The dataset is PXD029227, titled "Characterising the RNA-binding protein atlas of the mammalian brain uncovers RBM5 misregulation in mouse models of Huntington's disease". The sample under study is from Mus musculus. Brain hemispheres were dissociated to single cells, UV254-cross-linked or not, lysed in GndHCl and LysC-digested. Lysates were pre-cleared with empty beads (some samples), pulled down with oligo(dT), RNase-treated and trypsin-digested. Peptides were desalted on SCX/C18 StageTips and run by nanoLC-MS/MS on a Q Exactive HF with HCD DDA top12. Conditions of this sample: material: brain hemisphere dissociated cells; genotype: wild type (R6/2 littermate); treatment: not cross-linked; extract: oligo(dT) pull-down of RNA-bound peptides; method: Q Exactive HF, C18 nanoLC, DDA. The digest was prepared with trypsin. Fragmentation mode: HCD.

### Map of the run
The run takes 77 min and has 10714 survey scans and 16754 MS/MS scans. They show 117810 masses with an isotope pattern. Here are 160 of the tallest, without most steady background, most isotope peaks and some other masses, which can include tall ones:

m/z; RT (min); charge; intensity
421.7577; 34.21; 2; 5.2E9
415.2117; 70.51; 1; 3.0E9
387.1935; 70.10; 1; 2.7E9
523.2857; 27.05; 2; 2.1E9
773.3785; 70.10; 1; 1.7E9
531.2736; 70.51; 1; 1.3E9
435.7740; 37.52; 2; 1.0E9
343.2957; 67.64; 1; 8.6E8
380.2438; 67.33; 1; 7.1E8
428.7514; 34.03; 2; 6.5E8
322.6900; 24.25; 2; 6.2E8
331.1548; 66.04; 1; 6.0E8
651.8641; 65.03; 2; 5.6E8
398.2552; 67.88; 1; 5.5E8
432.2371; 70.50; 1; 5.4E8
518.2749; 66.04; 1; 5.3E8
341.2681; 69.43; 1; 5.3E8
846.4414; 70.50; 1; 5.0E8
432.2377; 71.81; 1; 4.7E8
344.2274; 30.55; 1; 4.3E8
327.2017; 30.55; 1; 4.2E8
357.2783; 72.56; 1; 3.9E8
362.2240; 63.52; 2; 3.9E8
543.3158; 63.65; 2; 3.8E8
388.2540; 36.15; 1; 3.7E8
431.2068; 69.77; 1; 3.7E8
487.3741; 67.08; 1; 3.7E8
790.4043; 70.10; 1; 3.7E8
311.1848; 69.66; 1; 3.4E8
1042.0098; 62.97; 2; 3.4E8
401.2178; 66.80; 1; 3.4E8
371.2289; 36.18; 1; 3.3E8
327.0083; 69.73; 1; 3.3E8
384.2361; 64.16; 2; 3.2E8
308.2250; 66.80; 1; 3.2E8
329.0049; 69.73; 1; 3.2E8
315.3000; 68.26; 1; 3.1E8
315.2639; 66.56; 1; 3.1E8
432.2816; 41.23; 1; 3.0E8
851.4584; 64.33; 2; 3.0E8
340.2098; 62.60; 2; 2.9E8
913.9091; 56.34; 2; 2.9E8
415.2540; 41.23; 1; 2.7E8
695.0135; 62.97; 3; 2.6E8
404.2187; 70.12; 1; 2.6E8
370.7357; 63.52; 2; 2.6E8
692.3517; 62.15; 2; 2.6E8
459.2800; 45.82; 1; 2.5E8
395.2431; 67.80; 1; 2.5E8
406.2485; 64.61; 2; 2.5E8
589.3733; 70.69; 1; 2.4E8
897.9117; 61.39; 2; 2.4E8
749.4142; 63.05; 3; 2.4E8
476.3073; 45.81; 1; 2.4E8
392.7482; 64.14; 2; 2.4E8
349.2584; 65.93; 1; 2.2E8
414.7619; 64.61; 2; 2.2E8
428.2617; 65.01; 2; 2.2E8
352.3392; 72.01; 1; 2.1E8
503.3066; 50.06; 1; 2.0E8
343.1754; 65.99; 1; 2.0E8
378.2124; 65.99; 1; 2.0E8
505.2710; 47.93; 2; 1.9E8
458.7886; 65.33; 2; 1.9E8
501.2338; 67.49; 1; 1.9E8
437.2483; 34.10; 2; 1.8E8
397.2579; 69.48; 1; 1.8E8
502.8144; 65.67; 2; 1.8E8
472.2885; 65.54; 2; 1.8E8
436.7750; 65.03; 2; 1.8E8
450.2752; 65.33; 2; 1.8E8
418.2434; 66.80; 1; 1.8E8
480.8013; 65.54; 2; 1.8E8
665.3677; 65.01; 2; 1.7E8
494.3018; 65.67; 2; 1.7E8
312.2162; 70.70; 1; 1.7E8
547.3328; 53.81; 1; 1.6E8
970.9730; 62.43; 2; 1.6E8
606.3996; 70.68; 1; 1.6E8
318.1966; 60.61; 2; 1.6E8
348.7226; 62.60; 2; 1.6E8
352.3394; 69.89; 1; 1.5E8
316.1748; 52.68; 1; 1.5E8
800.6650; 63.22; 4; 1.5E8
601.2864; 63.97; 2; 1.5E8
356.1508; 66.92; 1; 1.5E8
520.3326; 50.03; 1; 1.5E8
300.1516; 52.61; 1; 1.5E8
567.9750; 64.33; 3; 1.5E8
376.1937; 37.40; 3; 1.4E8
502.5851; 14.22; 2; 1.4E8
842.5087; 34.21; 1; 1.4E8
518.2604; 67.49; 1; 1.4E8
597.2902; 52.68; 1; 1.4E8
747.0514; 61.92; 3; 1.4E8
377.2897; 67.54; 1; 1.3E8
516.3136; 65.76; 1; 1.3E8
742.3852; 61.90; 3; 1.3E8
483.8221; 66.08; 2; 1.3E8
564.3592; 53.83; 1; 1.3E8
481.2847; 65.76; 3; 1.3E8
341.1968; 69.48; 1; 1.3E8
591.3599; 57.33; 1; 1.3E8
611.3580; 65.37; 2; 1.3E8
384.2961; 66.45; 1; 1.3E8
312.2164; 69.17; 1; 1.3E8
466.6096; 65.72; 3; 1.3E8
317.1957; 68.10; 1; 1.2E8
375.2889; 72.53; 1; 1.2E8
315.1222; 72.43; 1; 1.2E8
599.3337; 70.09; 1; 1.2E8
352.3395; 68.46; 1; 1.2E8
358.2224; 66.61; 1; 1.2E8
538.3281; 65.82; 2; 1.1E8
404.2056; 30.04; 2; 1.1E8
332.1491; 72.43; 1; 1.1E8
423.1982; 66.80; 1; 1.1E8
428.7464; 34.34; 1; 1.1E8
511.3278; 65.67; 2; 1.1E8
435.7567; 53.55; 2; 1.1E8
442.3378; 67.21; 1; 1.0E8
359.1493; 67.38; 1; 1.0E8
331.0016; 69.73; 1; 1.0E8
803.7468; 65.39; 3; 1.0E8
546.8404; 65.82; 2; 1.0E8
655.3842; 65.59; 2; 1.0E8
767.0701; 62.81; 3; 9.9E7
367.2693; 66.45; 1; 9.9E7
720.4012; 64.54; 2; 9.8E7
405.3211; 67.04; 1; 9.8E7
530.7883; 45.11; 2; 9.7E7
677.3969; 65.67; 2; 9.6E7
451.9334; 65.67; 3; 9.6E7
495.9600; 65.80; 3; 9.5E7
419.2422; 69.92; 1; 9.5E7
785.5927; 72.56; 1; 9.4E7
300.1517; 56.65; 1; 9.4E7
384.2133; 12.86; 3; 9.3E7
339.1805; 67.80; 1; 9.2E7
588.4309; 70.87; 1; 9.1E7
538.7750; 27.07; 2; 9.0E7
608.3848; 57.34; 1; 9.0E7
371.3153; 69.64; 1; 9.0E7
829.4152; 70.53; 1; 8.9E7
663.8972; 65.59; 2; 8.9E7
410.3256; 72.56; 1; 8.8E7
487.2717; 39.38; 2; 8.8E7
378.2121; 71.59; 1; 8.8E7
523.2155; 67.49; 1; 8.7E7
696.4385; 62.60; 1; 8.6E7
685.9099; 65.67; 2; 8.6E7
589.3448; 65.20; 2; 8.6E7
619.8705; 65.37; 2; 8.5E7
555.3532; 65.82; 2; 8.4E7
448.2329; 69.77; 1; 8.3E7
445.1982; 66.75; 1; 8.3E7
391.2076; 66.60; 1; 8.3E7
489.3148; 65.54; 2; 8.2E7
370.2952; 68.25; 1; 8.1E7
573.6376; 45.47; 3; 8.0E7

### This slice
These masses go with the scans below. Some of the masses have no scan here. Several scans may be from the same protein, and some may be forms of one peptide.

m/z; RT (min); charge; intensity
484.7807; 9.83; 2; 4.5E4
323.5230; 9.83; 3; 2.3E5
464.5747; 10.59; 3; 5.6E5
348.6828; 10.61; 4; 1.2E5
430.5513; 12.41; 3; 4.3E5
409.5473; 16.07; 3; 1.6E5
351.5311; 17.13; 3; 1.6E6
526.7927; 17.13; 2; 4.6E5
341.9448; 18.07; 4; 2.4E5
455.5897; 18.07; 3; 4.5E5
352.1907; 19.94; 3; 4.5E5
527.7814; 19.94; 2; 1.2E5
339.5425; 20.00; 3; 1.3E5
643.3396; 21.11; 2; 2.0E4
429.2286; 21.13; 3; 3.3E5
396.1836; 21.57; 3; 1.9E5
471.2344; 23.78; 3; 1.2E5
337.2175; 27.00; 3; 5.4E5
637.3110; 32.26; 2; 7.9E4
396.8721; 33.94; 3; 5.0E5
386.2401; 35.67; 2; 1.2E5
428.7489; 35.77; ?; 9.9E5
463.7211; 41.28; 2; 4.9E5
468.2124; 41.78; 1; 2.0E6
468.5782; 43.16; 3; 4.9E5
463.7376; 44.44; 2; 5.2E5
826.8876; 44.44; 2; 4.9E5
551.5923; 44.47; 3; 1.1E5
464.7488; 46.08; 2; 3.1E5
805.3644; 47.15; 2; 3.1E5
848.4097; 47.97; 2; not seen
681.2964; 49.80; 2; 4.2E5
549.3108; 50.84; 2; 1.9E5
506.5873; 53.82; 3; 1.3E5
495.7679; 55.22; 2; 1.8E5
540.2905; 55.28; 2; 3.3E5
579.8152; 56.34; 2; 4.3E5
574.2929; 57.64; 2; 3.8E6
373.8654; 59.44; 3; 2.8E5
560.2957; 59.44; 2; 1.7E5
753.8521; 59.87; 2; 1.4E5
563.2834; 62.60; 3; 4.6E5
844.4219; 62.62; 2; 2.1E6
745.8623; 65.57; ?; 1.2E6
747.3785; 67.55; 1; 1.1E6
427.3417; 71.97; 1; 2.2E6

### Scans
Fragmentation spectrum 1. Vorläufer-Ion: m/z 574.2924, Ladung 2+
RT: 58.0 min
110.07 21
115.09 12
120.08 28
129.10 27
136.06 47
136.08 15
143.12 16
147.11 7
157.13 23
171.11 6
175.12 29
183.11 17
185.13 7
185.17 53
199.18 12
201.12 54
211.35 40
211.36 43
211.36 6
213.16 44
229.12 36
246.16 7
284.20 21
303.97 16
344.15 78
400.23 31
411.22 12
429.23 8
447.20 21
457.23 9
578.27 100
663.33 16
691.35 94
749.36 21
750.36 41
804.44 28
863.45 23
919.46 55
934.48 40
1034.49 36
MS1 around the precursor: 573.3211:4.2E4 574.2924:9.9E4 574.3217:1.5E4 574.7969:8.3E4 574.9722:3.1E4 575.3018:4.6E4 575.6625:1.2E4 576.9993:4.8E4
Interpreted peaks: 175.12 [y1], 246.16 [y2], 578.27 [y4], 691.35 [y5], 804.44 [y6], 919.46 [y7], 1034.49 [y8], 229.12 [b2], 344.15 [b3], 457.23 [b4], 447.20 [y3-NH3], 201.12 [a2], 429.23 [a4]
Candidates:
  LDDLINW[Dioxidation]AR	fairly high, 90%

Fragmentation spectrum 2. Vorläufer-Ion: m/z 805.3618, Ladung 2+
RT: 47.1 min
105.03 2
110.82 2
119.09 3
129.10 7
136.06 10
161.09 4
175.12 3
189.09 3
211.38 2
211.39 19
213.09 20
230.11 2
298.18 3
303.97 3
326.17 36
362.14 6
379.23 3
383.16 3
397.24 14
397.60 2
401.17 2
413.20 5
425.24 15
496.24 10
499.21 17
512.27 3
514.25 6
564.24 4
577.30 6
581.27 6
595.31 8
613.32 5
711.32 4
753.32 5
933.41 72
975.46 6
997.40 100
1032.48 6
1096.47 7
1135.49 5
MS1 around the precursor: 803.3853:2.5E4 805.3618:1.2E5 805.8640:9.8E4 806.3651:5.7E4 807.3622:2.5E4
Interpreted peaks: 175.12 [y1], 581.27 [y4], 753.32 [y6], 997.40 [y8], 499.21 [y8++], 1096.47 [y9], 711.32 [y12++], 189.09 [b2], 401.17 [b4], 514.25 [b5], 613.32 [b6], 564.24 [y4-NH3], 933.41 [y8-CH4SO], 1032.48 [y9-CH4SO], 383.16 [b4-H2O], 496.24 [b5-H2O], 595.31 [b6-H2O], 161.09 [a2], 213.09 [int(PD)], 326.17 [int(PDL)], 413.20 [int(SPDL)], 425.24 [int(PDLV)]
Candidates:
  TSPDLVPM[Oxidation]GDW[Dioxidation]TSR	medium, 80%

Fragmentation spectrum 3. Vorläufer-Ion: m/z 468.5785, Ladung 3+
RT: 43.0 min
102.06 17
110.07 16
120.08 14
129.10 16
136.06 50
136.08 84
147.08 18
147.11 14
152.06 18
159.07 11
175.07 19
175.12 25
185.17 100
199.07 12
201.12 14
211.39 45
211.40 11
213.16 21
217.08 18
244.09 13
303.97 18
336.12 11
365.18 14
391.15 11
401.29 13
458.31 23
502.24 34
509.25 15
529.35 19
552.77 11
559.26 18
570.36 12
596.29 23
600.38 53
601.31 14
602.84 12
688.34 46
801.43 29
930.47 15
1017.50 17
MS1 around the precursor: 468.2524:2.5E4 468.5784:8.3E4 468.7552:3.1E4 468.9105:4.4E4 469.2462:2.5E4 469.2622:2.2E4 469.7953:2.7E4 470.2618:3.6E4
Interpreted peaks: 147.11 [y1], 365.18 [y2], 502.24 [y3], 601.31 [y4], 688.34 [y5], 801.43 [y6], 930.47 [y7], 1017.50 [y8], 509.25 [y8++], 552.77 [y9++], 596.29 [y10++], 213.16 [b2], 129.10 [y1-H2O], 185.17 [a2], 391.15 [int(SSSE)], 102.06 [imm E], 110.07 [imm H]
Candidates:
  VLSSSEISVHW[Dioxidation]K	fairly high, 90%

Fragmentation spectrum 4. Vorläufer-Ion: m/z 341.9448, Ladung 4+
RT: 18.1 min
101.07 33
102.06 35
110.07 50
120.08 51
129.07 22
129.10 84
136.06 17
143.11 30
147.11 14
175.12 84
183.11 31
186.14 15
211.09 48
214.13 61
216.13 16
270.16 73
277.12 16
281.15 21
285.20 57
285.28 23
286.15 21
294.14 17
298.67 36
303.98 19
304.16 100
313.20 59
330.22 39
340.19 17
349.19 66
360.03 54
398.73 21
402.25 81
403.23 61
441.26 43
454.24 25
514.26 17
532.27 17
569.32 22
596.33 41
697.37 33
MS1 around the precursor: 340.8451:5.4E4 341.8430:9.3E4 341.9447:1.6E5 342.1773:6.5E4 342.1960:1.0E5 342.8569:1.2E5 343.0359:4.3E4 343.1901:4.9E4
Interpreted peaks: 175.12 [y1], 402.25 [y4], 270.16 [y5++], 596.33 [y6], 298.67 [y6++], 697.37 [y7], 349.19 [y7++], 398.73 [y8++], 214.13 [b2], 313.20 [b3], 441.26 [b4], 569.32 [b5], 340.19 [y7-H2O++], 454.24 [y9-NH3++], 186.14 [a2], 285.20 [a3], 101.07 [imm Q], 110.07 [imm H]
Candidates:
  RGVQQVTGHGGLR	high, 99%

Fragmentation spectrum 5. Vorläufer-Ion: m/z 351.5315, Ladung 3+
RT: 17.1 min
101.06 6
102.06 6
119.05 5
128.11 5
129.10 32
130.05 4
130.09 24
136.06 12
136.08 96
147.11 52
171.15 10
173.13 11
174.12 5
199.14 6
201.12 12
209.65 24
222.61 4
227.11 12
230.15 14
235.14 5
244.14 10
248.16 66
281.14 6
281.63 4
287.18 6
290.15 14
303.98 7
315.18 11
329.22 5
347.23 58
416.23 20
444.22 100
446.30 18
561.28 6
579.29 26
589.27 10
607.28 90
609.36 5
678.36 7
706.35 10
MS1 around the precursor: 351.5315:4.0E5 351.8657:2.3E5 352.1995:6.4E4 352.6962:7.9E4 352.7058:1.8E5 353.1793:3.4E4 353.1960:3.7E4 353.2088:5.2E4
Interpreted peaks: 147.11 [y1], 248.16 [y2], 347.23 [y3], 174.12 [y3++], 446.30 [y4], 609.36 [y5], 244.14 [b2], 315.18 [b3], 444.22 [b4], 222.61 [b4++], 607.28 [b5], 706.35 [b6], 129.10 [y1-H2O], 130.09 [y1-NH3], 230.15 [y2-H2O], 329.22 [y3-H2O], 227.11 [b2-NH3], 589.27 [b5-H2O], 287.18 [a3], 416.23 [a4], 579.29 [a5], 678.36 [a6], 171.15 [int(VV-CO)], 173.13 [int(VT-CO)], 199.14 [int(VV)], 201.12 [int(VT)], 102.06 [imm E], 136.08 [imm Y]
Candidates:
  SRAEYVVTK	high, 99%

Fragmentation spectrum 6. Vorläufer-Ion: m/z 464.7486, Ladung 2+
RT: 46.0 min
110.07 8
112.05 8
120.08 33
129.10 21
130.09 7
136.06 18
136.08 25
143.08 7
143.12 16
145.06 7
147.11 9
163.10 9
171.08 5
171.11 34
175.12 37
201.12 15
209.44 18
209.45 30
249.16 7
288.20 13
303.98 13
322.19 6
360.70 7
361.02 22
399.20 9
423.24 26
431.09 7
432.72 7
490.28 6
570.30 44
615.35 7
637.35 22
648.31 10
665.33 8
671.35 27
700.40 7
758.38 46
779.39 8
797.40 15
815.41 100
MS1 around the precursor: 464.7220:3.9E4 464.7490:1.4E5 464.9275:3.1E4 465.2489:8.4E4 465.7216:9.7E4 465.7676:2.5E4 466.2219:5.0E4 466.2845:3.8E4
Interpreted peaks: 175.12 [y1], 322.19 [y2], 423.24 [y3], 570.30 [y4], 671.35 [y5], 758.38 [y6], 815.41 [y7], 171.11 [b2], 797.40 [y7-H2O], 399.20 [y7-H2O++], 143.12 [a2], 145.06 [int(GS)], 120.08 [imm F]
Candidates:
  LGSTFTFR	high, 99%

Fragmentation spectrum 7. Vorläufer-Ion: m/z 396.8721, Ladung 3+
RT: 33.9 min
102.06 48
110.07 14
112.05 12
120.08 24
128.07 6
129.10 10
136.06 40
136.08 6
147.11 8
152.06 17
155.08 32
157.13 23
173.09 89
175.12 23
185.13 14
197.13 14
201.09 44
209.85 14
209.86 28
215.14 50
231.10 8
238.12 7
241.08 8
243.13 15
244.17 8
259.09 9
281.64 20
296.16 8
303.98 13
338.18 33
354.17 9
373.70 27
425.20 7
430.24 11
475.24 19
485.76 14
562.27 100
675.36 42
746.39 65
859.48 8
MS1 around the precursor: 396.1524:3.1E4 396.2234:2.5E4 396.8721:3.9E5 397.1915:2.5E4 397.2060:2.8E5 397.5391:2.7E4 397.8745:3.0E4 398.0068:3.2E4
Interpreted peaks: 175.12 [y1], 338.18 [y2], 475.24 [y3], 238.12 [y3++], 562.27 [y4], 281.64 [y4++], 675.36 [y5], 746.39 [y6], 373.70 [y6++], 859.48 [y7], 430.24 [y7++], 201.09 [b2], 485.76 [y8-H2O++], 425.20 [b4-H2O], 173.09 [a2], 157.13 [int(LA-CO)], 185.13 [int(LA)], 215.14 [int(EL-CO)], 231.10 [int(EE-CO)], 241.08 [int(EE-H2O)], 243.13 [int(EL)], 259.09 [int(EE)], 102.06 [imm E], 110.07 [imm H], 136.08 [imm Y]
Candidates:
  AEELALSHYR	high, 99%

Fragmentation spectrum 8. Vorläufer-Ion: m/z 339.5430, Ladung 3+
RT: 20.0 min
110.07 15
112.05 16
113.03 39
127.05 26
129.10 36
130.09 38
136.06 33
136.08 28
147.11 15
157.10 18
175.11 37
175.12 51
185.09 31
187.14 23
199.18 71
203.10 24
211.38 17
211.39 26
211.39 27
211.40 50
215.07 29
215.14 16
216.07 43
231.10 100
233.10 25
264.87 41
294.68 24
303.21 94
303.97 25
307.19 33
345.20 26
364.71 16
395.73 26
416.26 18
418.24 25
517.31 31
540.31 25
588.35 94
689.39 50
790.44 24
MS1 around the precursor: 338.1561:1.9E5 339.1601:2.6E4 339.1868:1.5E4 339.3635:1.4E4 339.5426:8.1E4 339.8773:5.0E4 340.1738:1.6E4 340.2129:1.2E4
Interpreted peaks: 175.12 [y1], 303.21 [y2], 418.24 [y3], 517.31 [y4], 588.35 [y5], 294.68 [y5++], 689.39 [y6], 345.20 [y6++], 790.44 [y7], 395.73 [y7++], 199.18 [a2]
Candidates:
  IITTAVDKR	high, 99%

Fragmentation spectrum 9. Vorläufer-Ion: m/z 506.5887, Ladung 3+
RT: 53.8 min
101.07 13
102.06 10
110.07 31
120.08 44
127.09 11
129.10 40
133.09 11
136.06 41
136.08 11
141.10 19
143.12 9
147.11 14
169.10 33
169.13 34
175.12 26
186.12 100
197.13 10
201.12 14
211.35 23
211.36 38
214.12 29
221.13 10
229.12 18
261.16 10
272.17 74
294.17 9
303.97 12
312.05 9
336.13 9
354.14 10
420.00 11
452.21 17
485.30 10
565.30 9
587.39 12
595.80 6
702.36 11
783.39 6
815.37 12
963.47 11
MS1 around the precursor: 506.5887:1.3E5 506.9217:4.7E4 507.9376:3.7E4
Interpreted peaks: 147.11 [y1], 452.21 [y3], 565.30 [y4], 702.36 [y5], 963.47 [y7], 595.80 [y9++], 214.12 [b2], 129.10 [y1-H2O], 186.12 [a2], 101.07 [imm Q], 110.07 [imm H], 120.08 [imm F]
Candidates:
  NVNVQNFHISW[Dioxidation]K	medium, 75%

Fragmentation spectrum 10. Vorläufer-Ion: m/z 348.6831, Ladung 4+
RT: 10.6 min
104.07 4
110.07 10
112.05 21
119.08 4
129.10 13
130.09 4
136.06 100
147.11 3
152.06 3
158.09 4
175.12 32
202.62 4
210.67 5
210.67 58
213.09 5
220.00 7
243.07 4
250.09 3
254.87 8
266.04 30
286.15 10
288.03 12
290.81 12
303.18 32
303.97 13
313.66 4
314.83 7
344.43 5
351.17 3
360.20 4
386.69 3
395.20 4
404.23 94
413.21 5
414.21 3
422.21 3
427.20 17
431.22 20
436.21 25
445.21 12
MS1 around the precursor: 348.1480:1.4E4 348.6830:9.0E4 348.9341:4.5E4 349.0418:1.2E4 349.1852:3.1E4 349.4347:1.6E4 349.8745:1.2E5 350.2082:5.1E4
Interpreted peaks: 175.12 [y1], 303.18 [y2], 404.23 [y3], 202.62 [y3++], 351.17 [b6++], 445.21 [b8++], 158.09 [y1-NH3], 286.15 [y2-NH3], 313.66 [b5-H2O++], 436.21 [b8-H2O++]
Candidates:
  M[Oxidation]RKPDGSTVTQR	fairly high, 90%

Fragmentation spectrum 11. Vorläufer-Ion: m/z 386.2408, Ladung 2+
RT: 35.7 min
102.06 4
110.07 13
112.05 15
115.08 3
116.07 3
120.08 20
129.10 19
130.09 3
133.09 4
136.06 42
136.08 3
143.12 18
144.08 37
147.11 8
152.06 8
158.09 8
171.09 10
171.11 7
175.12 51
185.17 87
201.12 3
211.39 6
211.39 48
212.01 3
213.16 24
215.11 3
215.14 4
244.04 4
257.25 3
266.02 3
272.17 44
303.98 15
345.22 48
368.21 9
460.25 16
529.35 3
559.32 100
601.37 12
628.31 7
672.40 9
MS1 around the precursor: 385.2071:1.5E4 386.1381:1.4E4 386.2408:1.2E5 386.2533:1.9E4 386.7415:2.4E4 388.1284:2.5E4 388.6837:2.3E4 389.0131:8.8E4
Interpreted peaks: 175.12 [y1], 345.22 [y3], 460.25 [y4], 559.32 [y5], 672.40 [y6], 213.16 [b2], 158.09 [y1-NH3], 215.11 [y2-NH3], 185.17 [a2], 143.12 [int(IG-CO)], 171.11 [int(IG)]
Candidates:
  VIVDIGR	high, 99%

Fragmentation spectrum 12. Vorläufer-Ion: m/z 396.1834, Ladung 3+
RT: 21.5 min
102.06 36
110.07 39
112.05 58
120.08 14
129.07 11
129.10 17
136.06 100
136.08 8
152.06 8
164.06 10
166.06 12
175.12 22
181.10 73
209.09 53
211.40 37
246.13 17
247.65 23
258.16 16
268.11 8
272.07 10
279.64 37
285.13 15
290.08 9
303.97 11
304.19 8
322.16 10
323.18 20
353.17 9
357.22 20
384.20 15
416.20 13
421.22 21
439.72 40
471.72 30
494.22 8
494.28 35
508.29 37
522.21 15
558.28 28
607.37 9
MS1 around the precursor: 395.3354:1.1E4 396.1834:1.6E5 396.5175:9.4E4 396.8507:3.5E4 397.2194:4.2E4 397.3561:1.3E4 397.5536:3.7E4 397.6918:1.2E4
Interpreted peaks: 175.12 [y1], 322.16 [y2], 421.22 [y3], 558.28 [y4], 279.64 [y4++], 416.20 [y6++], 353.17 [y8+++], 258.16 [y2-CH4SO], 357.22 [y3-CH4SO], 494.28 [y4-CH4SO], 247.65 [y4-CH4SO++], 607.37 [y5-CH4SO], 384.20 [y6-CH4SO++], 471.72 [y7-H2O++], 209.09 [b2-H2O], 102.06 [a1], 110.07 [imm H]
Candidates:
  EPEC[Carbamidomethyl]IHVM[Oxidation]R	high, 99%

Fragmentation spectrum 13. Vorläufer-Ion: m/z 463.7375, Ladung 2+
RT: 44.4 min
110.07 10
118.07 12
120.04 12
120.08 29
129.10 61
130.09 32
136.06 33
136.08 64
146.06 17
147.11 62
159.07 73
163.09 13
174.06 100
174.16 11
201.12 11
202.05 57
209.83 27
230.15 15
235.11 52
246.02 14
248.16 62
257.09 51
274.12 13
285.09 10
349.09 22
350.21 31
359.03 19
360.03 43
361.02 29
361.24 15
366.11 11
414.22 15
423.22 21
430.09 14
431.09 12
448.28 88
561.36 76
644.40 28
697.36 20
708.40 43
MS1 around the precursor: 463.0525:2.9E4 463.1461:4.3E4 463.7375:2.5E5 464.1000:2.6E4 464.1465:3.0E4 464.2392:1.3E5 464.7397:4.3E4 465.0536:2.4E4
Interpreted peaks: no assignments
Candidates: none found

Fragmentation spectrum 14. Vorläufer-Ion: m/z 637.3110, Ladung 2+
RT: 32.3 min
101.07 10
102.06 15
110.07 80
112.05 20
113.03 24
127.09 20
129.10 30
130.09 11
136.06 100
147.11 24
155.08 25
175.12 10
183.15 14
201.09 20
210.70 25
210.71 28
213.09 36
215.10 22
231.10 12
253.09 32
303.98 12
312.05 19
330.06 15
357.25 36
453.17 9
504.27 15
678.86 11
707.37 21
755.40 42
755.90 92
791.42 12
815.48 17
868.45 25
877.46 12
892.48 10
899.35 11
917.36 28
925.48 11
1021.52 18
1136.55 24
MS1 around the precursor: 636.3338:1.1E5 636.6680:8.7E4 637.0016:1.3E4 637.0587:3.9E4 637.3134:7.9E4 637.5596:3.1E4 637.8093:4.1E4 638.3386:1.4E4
Interpreted peaks: 147.11 [y1], 357.25 [y3], 892.48 [y8], 1021.52 [y9], 1136.55 [y10], 253.09 [b2], 453.17 [b4], 917.36 [b8], 129.10 [y1-H2O], 130.09 [y1-NH3], 899.35 [b8-H2O], 102.06 [imm E], 110.07 [imm H]
Candidates:
  HDEAFSTEPLK	high, 99%

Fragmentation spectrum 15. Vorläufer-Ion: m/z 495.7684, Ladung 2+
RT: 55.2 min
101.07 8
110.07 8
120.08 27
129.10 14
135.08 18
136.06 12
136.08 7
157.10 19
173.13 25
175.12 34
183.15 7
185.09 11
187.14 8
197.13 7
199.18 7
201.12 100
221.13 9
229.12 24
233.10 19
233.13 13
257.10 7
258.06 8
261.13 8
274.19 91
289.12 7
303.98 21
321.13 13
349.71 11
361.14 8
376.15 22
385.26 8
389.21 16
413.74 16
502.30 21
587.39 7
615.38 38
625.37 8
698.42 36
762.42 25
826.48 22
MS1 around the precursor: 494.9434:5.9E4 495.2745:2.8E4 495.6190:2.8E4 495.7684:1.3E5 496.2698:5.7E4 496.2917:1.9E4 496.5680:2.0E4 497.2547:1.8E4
Interpreted peaks: 175.12 [y1], 274.19 [y2], 389.21 [y3], 502.30 [y4], 615.38 [y5], 762.42 [y6], 229.12 [b2], 376.15 [b3], 698.42 [y6-CH4SO], 201.12 [a2], 233.13 [int(IM[Oxidation]-CO)], 261.13 [int(IM[Oxidation])]
Candidates:
  DIM[Oxidation]LIDVR	high, 99%

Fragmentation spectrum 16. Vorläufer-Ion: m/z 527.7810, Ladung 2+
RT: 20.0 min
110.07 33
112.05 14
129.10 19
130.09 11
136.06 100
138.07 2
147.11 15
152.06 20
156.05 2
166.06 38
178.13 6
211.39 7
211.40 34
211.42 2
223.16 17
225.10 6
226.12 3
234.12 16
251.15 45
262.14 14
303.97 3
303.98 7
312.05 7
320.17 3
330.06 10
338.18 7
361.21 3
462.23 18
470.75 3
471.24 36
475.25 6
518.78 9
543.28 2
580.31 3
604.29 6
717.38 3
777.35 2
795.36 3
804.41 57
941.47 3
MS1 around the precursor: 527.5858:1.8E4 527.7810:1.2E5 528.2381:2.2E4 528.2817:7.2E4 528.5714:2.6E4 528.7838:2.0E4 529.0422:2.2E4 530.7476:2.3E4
Interpreted peaks: 147.11 [y1], 262.14 [y2], 361.21 [y3], 475.25 [y4], 604.29 [y5], 717.38 [y6], 804.41 [y7], 941.47 [y8], 471.24 [y8++], 251.15 [b2], 338.18 [b3], 580.31 [b5], 129.10 [y1-H2O], 130.09 [y1-NH3], 462.23 [y8-H2O++], 320.17 [b3-H2O], 223.16 [a2], 518.78 [precursor-H2O++], 225.10 [int(HS)], 110.07 [imm H]
Candidates:
  IHSLENVDK	high, 99%

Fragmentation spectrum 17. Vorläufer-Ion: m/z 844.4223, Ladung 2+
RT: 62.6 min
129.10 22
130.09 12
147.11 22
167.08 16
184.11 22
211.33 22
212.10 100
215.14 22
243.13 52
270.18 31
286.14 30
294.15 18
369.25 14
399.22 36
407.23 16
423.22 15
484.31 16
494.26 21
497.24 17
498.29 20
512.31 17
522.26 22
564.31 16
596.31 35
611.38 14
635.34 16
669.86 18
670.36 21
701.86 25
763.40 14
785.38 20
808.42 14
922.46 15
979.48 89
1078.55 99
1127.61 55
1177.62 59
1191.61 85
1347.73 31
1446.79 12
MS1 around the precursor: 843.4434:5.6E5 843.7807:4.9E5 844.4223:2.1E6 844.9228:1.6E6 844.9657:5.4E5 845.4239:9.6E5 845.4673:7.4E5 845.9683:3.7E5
Interpreted peaks: 147.11 [y1], 294.15 [y2], 407.23 [y3], 522.26 [y4], 635.34 [y5], 763.40 [y6], 1191.61 [y9], 596.31 [y9++], 701.86 [y11++], 286.14 [b3], 497.24 [b5], 129.10 [y1-H2O], 130.09 [y1-NH3], 1127.61 [y9-CH4SO], 564.31 [y9-CH4SO++], 669.86 [y11-CH4SO++], 670.36 [int(PW[Dioxidation]LQI)], 785.38 [int(PW[Dioxidation]LQID)]
Candidates:
  IGDPNPW[Dioxidation]LQIDLM[Oxidation]K	fairly high, 85%

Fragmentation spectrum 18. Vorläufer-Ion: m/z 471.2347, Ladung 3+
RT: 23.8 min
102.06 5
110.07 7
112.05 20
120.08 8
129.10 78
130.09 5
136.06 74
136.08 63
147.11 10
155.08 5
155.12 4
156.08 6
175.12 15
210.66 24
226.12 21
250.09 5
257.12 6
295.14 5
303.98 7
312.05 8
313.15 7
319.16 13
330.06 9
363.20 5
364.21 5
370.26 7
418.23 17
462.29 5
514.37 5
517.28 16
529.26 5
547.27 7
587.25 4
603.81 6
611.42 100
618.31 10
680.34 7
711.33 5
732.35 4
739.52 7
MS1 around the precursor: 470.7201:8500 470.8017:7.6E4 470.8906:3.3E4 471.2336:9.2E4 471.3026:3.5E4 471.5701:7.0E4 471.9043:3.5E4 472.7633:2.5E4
Interpreted peaks: 147.11 [y1], 319.16 [y3], 418.23 [y4], 547.27 [y5], 618.31 [y6], 732.35 [y7], 363.20 [b3], 517.28 [b5], 680.34 [b6], 129.10 [y1-H2O], 130.09 [y1-NH3], 529.26 [y5-H2O], 226.12 [int(APG)], 102.06 [imm E], 136.08 [imm Y]
Candidates:
  KYAPGYNAEVGDK	high, 99%

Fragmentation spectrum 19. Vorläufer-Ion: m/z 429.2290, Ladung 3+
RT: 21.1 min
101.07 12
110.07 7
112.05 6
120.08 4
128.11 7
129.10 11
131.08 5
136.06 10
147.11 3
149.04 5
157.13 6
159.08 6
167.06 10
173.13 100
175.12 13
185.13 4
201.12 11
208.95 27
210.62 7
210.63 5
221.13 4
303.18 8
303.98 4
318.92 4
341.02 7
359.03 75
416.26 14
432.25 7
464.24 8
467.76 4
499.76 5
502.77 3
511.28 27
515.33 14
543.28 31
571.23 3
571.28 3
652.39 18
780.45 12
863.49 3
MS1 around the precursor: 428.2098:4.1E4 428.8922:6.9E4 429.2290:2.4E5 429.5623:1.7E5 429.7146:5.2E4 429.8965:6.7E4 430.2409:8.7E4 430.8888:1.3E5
Interpreted peaks: 175.12 [y1], 303.18 [y2], 416.26 [y3], 515.33 [y4], 652.39 [y5], 780.45 [y6], 464.24 [y7++], 499.76 [y8++], 543.28 [y9++], 201.12 [b2], 863.49 [y7-CH4SO], 432.25 [y7-CH4SO++], 467.76 [y8-CH4SO++], 511.28 [y9-CH4SO++], 173.13 [a2], 131.08 [int(SA-CO)], 159.08 [int(SA)], 101.07 [imm Q], 110.07 [imm H]
Candidates:
  TVSAM[Oxidation]QHVLQR	high, 99%

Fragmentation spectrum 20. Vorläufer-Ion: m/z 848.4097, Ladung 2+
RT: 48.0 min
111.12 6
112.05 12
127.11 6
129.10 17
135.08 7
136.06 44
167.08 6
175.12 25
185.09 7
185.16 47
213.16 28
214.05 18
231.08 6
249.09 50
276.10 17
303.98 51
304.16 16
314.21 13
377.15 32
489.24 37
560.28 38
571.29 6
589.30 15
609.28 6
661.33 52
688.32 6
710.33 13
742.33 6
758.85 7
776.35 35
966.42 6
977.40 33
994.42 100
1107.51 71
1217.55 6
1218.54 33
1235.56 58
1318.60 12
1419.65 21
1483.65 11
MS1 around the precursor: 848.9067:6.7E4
Interpreted peaks: 175.12 [y1], 304.16 [y2], 489.24 [y4], 560.28 [y5], 661.33 [y6], 776.35 [y7], 994.42 [y8], 1107.51 [y9], 1235.56 [y10], 1483.65 [y12], 742.33 [y12++], 213.16 [b2], 314.21 [b3], 589.30 [b5], 977.40 [y8-NH3], 1217.55 [y10-H2O], 1218.54 [y10-NH3], 609.28 [y10-H2O++], 1318.60 [y11-CH4SO], 1419.65 [y12-CH4SO], 710.33 [y12-CH4SO++], 571.29 [b5-H2O], 185.16 [a2], 231.08 [int(TM[Oxidation]-H2O)], 249.09 [int(TM[Oxidation])], 276.10 [int(M[Oxidation]Q)], 377.15 [int(TM[Oxidation]Q)]
Candidates:
  LVTM[Oxidation]QIW[Dioxidation]DTAGQER	fairly high, 90%

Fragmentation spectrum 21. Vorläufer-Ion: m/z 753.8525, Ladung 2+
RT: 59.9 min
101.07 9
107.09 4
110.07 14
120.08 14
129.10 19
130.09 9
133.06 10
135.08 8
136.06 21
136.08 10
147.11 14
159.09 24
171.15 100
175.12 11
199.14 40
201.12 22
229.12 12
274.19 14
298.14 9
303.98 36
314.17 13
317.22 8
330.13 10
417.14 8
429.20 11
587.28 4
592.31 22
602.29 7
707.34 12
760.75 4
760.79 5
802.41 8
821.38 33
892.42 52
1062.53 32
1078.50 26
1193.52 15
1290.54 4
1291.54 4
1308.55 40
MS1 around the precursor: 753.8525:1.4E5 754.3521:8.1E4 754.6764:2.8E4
Interpreted peaks: 147.11 [y1], 317.22 [y3], 592.31 [y5], 707.34 [y6], 821.38 [y7], 892.42 [y8], 1078.50 [y9], 1193.52 [y10], 1308.55 [y11], 199.14 [b2], 314.17 [b3], 429.20 [b4], 129.10 [y1-H2O], 130.09 [y1-NH3], 1290.54 [y11-H2O], 171.15 [a2], 330.13 [int(VDD)], 417.14 [int(DDW)], 159.09 [imm W], 1291.54 [y11-H2O 13C]
Candidates:
  VVDDWANDGW[Dioxidation]GLK	fairly high, 90%

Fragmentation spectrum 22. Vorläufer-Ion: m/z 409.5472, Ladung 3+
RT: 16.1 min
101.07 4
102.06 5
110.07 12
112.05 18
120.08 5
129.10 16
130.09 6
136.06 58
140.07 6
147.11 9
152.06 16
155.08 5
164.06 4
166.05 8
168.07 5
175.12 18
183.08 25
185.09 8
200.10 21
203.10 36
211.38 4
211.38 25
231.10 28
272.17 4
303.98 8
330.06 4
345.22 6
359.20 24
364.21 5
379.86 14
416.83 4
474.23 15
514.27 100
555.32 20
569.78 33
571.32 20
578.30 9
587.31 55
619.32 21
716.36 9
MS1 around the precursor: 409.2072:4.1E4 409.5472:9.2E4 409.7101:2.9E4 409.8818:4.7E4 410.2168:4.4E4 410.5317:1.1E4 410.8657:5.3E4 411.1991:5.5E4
Interpreted peaks: 175.12 [y1], 345.22 [y3], 571.32 [y5], 364.21 [y6++], 514.27 [y9++], 578.30 [y10++], 200.10 [b2], 569.78 [y10-NH3++], 183.08 [b2-NH3], 101.07 [imm Q], 102.06 [imm E]
Candidates:
  AQGNERPELGR	high, 99%

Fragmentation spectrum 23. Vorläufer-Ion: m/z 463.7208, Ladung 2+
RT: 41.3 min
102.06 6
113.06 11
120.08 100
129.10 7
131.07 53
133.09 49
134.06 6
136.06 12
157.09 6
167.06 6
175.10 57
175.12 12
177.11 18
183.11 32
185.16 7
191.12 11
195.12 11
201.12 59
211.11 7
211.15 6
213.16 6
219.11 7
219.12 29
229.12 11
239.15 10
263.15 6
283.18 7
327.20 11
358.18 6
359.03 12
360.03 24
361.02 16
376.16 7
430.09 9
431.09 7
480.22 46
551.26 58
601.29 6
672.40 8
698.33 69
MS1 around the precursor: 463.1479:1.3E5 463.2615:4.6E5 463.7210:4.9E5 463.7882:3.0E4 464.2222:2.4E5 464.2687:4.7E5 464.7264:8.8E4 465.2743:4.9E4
Interpreted peaks: 175.12 [y1], 480.22 [y3], 551.26 [y4], 698.33 [y5], 229.12 [b2], 376.16 [y2-NH3], 211.11 [b2-H2O], 358.18 [b3-H2O], 102.06 [a1], 201.12 [a2], 191.12 [int(FA-CO)], 219.11 [int(FA)], 120.08 [imm F]
Candidates:
  EVFASW[Dioxidation]R	fairly high, 90%

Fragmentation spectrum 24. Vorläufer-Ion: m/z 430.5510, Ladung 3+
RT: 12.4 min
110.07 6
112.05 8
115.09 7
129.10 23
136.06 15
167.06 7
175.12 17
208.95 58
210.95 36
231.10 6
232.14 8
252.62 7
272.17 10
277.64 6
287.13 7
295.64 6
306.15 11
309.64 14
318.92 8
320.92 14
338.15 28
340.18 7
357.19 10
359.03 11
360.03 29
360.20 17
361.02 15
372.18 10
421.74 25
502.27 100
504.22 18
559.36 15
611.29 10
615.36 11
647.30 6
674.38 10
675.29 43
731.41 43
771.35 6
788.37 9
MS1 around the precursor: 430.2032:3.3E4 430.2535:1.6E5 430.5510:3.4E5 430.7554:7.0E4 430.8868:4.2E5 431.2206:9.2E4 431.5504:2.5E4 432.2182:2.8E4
Interpreted peaks: 175.12 [y1], 232.14 [y2], 360.20 [y3], 502.27 [y5], 615.36 [y6], 357.19 [b3], 504.22 [b4], 252.62 [b4++], 309.64 [b5++], 675.29 [b6], 338.15 [b6++], 788.37 [b7], 611.29 [b6-CH4SO], 771.35 [b7-NH3], 647.30 [a6]
Candidates:
  RAEM[Oxidation]NGLAAQGR	high, 99%

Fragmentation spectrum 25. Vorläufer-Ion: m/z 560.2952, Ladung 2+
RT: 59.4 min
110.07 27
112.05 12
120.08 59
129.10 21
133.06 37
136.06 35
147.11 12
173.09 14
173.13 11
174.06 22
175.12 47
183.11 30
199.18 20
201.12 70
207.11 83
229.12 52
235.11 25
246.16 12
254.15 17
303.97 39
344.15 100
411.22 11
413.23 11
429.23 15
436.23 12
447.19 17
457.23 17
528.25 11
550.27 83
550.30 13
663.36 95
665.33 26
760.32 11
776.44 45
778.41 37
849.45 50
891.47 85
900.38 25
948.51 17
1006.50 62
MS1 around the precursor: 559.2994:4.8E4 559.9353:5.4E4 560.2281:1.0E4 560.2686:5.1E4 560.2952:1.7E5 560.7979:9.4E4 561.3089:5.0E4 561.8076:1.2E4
Relative to scan 1, the neutral mass is about 27.99 Da lighter. The peaks in common include that scan's b2, b3, b4, y1 and y2. Shifted by that mass: scan 1's y4 to 550.27, y5 to 663.36, y6 to 776.44, y7 to 891.47, y8 to 1006.50.
Interpreted peaks: 175.12 [y1], 246.16 [y2], 436.23 [y3], 550.27 [y4], 663.36 [y5], 776.44 [y6], 891.47 [y7], 1006.50 [y8], 229.12 [b2], 344.15 [b3], 457.23 [b4], 201.12 [a2], 429.23 [a4]
Candidates:
  LDDLINW[Trp->Kynurenin]AR	fairly high, 90%

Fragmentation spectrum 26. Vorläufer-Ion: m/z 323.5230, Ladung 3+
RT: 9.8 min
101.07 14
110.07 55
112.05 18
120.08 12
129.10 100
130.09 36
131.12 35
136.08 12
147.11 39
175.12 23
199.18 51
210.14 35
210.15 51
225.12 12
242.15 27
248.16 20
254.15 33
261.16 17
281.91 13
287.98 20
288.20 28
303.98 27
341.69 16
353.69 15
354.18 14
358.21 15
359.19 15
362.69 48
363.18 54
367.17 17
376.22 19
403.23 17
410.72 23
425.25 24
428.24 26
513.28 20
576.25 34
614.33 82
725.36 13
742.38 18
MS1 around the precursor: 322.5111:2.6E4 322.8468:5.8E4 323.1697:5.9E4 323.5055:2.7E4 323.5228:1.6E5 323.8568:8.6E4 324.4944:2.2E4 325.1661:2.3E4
Interpreted peaks: 147.11 [y1], 248.16 [y2], 376.22 [y3], 513.28 [y4], 614.33 [y5], 742.38 [y6], 428.24 [y7++], 129.10 [y1-H2O], 130.09 [y1-NH3], 358.21 [y3-H2O], 359.19 [y3-NH3], 725.36 [y6-NH3], 362.69 [y6-H2O++], 363.18 [y6-NH3++], 199.18 [a2], 242.15 [int(LQ)], 367.17 [int(QTH)], 101.07 [imm Q], 110.07 [imm H]
Candidates:
  LLQTHQTK	high, 99%

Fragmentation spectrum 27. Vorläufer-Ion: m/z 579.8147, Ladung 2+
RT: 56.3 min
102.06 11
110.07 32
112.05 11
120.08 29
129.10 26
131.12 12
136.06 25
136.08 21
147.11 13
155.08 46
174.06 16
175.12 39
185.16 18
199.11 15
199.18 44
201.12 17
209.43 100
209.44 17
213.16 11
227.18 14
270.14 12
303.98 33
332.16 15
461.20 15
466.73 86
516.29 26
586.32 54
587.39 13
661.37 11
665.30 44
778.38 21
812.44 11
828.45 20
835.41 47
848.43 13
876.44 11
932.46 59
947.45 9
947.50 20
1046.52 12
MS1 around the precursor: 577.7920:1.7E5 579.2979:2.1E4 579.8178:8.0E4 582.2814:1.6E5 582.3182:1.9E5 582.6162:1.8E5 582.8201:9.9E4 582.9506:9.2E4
Interpreted peaks: 175.12 [y1], 665.30 [y6], 778.38 [y7], 835.41 [y8], 932.46 [y9], 466.73 [y9++], 227.18 [b2], 199.18 [a2], 120.08 [imm F]
Candidates:
  IIPGIGNFGDR	fairly high, 85%

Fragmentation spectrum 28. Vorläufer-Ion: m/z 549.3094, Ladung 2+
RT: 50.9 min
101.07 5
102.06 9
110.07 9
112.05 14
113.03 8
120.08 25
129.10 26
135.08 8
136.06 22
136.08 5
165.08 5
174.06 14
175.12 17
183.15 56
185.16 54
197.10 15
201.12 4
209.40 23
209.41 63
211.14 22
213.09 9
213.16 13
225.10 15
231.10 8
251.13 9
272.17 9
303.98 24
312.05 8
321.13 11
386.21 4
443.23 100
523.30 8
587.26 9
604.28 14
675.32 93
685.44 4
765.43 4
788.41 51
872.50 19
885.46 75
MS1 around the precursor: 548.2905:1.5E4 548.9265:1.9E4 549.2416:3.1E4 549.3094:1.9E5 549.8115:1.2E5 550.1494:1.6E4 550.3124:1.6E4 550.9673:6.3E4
Interpreted peaks: 175.12 [y1], 272.17 [y2], 386.21 [y3], 604.28 [y4], 675.32 [y5], 788.41 [y6], 885.46 [y7], 443.23 [y7++], 213.16 [b2], 587.26 [y4-NH3], 185.16 [a2], 183.15 [int(PL-CO)], 211.14 [int(PL)]
Candidates:
  IVPLAW[Dioxidation]NPR	fairly high, 90%

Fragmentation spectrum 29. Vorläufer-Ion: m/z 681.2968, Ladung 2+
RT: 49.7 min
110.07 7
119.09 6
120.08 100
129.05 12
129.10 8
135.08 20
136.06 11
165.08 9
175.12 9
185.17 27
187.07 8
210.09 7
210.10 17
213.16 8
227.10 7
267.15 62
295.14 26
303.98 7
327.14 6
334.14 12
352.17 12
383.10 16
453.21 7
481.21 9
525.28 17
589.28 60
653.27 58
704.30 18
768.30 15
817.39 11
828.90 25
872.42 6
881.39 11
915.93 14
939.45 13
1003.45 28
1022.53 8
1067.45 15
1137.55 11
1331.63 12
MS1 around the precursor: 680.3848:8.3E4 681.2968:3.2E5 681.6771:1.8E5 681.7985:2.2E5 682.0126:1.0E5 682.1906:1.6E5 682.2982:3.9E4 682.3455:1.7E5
Interpreted peaks: 175.12 [y1], 653.27 [y5], 327.14 [y5++], 768.30 [y6], 881.39 [y7], 1067.45 [y9], 295.14 [b2], 352.17 [b3], 481.21 [b4], 589.28 [y5-CH4SO], 704.30 [y6-CH4SO], 817.39 [y7-CH4SO], 1003.45 [y9-CH4SO], 267.15 [a2], 453.21 [a4], 187.07 [int(GE)], 334.14 [int(FGE)], 120.08 [imm F]
Candidates:
  FFGEIDPSM[Oxidation]M[Oxidation]R	high, 99%

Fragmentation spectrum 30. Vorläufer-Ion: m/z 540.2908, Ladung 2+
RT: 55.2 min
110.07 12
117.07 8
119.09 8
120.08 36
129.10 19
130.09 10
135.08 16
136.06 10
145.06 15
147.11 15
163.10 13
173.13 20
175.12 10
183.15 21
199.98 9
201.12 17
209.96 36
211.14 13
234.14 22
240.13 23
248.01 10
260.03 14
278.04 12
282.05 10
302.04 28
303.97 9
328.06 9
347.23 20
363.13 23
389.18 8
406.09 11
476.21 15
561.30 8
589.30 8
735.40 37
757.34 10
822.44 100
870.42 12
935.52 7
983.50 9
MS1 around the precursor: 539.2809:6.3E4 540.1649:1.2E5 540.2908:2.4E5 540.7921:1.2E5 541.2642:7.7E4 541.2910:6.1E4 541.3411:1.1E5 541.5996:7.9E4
Interpreted peaks: 147.11 [y1], 234.14 [y2], 347.23 [y3], 735.40 [y6], 822.44 [y7], 935.52 [y8], 145.06 [b2], 129.10 [y1-H2O], 130.09 [y1-NH3], 240.13 [b3-H2O], 117.07 [a2], 363.13 [int(SGW[Dioxidation])], 389.18 [int(GW[Dioxidation]I)], 476.21 [int(LSGW[Dioxidation])]
Candidates:
  GSLSGW[Dioxidation]ILSK	fairly high, 85%

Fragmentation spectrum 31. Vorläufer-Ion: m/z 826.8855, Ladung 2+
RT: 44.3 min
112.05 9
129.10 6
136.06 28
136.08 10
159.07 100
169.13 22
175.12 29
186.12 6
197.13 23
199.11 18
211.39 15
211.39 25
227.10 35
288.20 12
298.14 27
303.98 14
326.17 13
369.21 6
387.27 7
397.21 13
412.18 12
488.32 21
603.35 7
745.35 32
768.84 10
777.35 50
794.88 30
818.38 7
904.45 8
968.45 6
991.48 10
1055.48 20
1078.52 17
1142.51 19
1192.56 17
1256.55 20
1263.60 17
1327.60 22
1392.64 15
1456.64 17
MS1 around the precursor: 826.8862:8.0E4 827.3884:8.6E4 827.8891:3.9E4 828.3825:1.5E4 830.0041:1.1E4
Interpreted peaks: 175.12 [y1], 288.20 [y2], 387.27 [y3], 488.32 [y4], 603.35 [y5], 968.45 [y7], 1055.48 [y8], 1142.51 [y9], 1256.55 [y10], 1327.60 [y11], 1456.64 [y12], 777.35 [y13++], 197.13 [b2], 326.17 [b3], 397.21 [b4], 904.45 [y7-CH4SO], 991.48 [y8-CH4SO], 1078.52 [y9-CH4SO], 1192.56 [y10-CH4SO], 1263.60 [y11-CH4SO], 1392.64 [y12-CH4SO], 745.35 [y13-CH4SO++], 768.84 [y13-NH3++], 169.13 [a2], 369.21 [a4], 794.88 [precursor-CH4SO++], 818.38 [precursor-NH3++], 199.11 [int(PE-CO)], 227.10 [int(PE)], 298.14 [int(PEA)], 412.18 [int(PEAN)]
Candidates:
  VPEANSSW[Dioxidation]M[Oxidation]DTVIR	fairly high, 90%

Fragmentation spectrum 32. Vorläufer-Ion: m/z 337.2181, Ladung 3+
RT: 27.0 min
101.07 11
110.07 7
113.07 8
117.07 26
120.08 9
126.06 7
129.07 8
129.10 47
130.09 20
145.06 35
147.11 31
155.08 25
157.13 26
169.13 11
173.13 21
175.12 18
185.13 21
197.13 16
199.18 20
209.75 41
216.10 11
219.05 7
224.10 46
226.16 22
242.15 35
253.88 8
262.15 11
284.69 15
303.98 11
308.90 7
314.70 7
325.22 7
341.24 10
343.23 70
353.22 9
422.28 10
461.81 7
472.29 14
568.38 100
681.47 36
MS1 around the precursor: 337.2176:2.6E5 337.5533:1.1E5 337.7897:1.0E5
Interpreted peaks: 147.11 [y1], 343.23 [y3], 568.38 [y5], 284.69 [y5++], 681.47 [y6], 341.24 [y6++], 461.81 [y9++], 145.06 [b2], 216.10 [b3], 129.10 [y1-H2O], 130.09 [y1-NH3], 325.22 [y3-H2O], 117.07 [a2], 101.07 [int(GA-CO)], 129.07 [int(GA)], 157.13 [int(AI-CO)], 169.13 [int(PV-CO)], 185.13 [int(AI)], 197.13 [int(PV)], 226.16 [int(PK)], 242.15 [int(GAI)], 422.28 [int(PKPV)]
Candidates:
  SGAILPKPVK	high, 99%

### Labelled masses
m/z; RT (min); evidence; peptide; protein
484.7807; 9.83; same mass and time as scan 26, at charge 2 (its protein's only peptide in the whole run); LLQTHQTK; Kcnj10 (rests on one peptide)
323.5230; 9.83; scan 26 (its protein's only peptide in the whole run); LLQTHQTK; Kcnj10 (rests on one peptide)
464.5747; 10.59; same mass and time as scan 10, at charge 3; M[Oxidation]RKPDGSTVTQR; Pdxk
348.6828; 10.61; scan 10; M[Oxidation]RKPDGSTVTQR; Pdxk
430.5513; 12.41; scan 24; RAEM[Oxidation]NGLAAQGR; Aldoc
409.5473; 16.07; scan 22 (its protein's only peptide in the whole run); AQGNERPELGR; Ankrd63 (rests on one peptide)
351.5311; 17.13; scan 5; SRAEYVVTK; Ndufs7
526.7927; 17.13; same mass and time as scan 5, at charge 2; SRAEYVVTK; Ndufs7
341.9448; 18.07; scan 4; RGVQQVTGHGGLR; Ndufa12
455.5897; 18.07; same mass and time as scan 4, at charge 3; RGVQQVTGHGGLR; Ndufa12
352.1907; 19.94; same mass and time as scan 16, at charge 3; IHSLENVDK; Sptbn4
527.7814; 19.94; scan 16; IHSLENVDK; Sptbn4
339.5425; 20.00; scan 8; IITTAVDKR; Uckl1
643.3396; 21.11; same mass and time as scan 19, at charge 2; TVSAM[Oxidation]QHVLQR; Pdxk
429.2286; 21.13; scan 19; TVSAM[Oxidation]QHVLQR; Pdxk
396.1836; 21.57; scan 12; EPEC[Carbamidomethyl]IHVM[Oxidation]R; Hspa12a
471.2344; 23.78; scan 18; KYAPGYNAEVGDK; Ndufa10
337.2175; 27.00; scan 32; SGAILPKPVK; Smdt1
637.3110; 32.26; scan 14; HDEAFSTEPLK; Kif1a (or a close relative)
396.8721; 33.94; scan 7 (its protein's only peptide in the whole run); AEELALSHYR; Vipas39 (rests on one peptide)
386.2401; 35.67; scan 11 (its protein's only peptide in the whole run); VIVDIGR; Xpo6 (rests on one peptide)
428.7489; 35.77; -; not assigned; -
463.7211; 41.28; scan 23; EVFASW[Dioxidation]R; Syngap1 (or a close relative)
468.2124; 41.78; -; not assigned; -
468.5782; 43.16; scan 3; VLSSSEISVHW[Dioxidation]K; Cntn1
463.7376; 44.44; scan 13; not assigned; -
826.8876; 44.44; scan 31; VPEANSSW[Dioxidation]M[Oxidation]DTVIR; Dlat
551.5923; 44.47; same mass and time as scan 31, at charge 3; VPEANSSW[Dioxidation]M[Oxidation]DTVIR; Dlat
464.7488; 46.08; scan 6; LGSTFTFR; Kif1a
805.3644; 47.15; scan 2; TSPDLVPM[Oxidation]GDW[Dioxidation]TSR (uncertain); Ap2a2, if the peptide is right
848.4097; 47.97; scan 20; LVTM[Oxidation]QIW[Dioxidation]DTAGQER; Rab7a
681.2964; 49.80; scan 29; FFGEIDPSM[Oxidation]M[Oxidation]R; Cacna2d1
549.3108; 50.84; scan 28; IVPLAW[Dioxidation]NPR; Cntnap1
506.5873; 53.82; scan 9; NVNVQNFHISW[Dioxidation]K (uncertain); Actn4, if the peptide is right
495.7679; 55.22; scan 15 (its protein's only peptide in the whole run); DIM[Oxidation]LIDVR; Tstd3 (rests on one peptide)
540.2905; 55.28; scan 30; GSLSGW[Dioxidation]ILSK; Canx
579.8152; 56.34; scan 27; IIPGIGNFGDR; Uckl1
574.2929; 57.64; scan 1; LDDLINW[Dioxidation]AR; Ndufs7
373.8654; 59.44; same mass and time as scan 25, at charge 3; LDDLINW[Trp->Kynurenin]AR; Ndufs7
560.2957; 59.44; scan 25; LDDLINW[Trp->Kynurenin]AR; Ndufs7
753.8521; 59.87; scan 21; VVDDWANDGW[Dioxidation]GLK; Canx
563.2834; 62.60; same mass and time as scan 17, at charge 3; IGDPNPW[Dioxidation]LQIDLM[Oxidation]K; Cntnap1
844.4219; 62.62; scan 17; IGDPNPW[Dioxidation]LQIDLM[Oxidation]K; Cntnap1
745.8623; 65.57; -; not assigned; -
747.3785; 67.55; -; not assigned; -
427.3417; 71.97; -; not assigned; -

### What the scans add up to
- Scans 1, 5 and 25: 2 peptides of NADH dehydrogenase [ubiquinone] iron-sulfur protein 7, mitochondrial (Ndufs7, Q9DC70). These scans cover residues 69-86 of its 224 residues.
- Scans 6 and 14: 2 peptides of Kinesin-like protein KIF1A (Kif1a, P33173). These scans cover residues 995-1002 and 1028-1038 of its 1695 residues. 1 of the peptides could also come from a close relative.
- Scans 8 and 27: 2 peptides of Uridine-cytidine kinase-like 1 (Uckl1, Q91YL3). These scans cover residues 503-511 and 518-528 of its 548 residues.
- Scans 10 and 19: 2 peptides of Pyridoxal kinase (Pdxk, Q8K183). These scans cover residues 207-218 and 259-269 of its 312 residues.
- Scans 17 and 28: 2 peptides of Contactin-associated protein 1 (Cntnap1, O54991). These scans cover residues 66-79 and 149-157 of its 1385 residues.
- Scans 21 and 30: 2 peptides of Calnexin (Canx, P35564). These scans cover residues 79-88 and 447-459 of its 591 residues.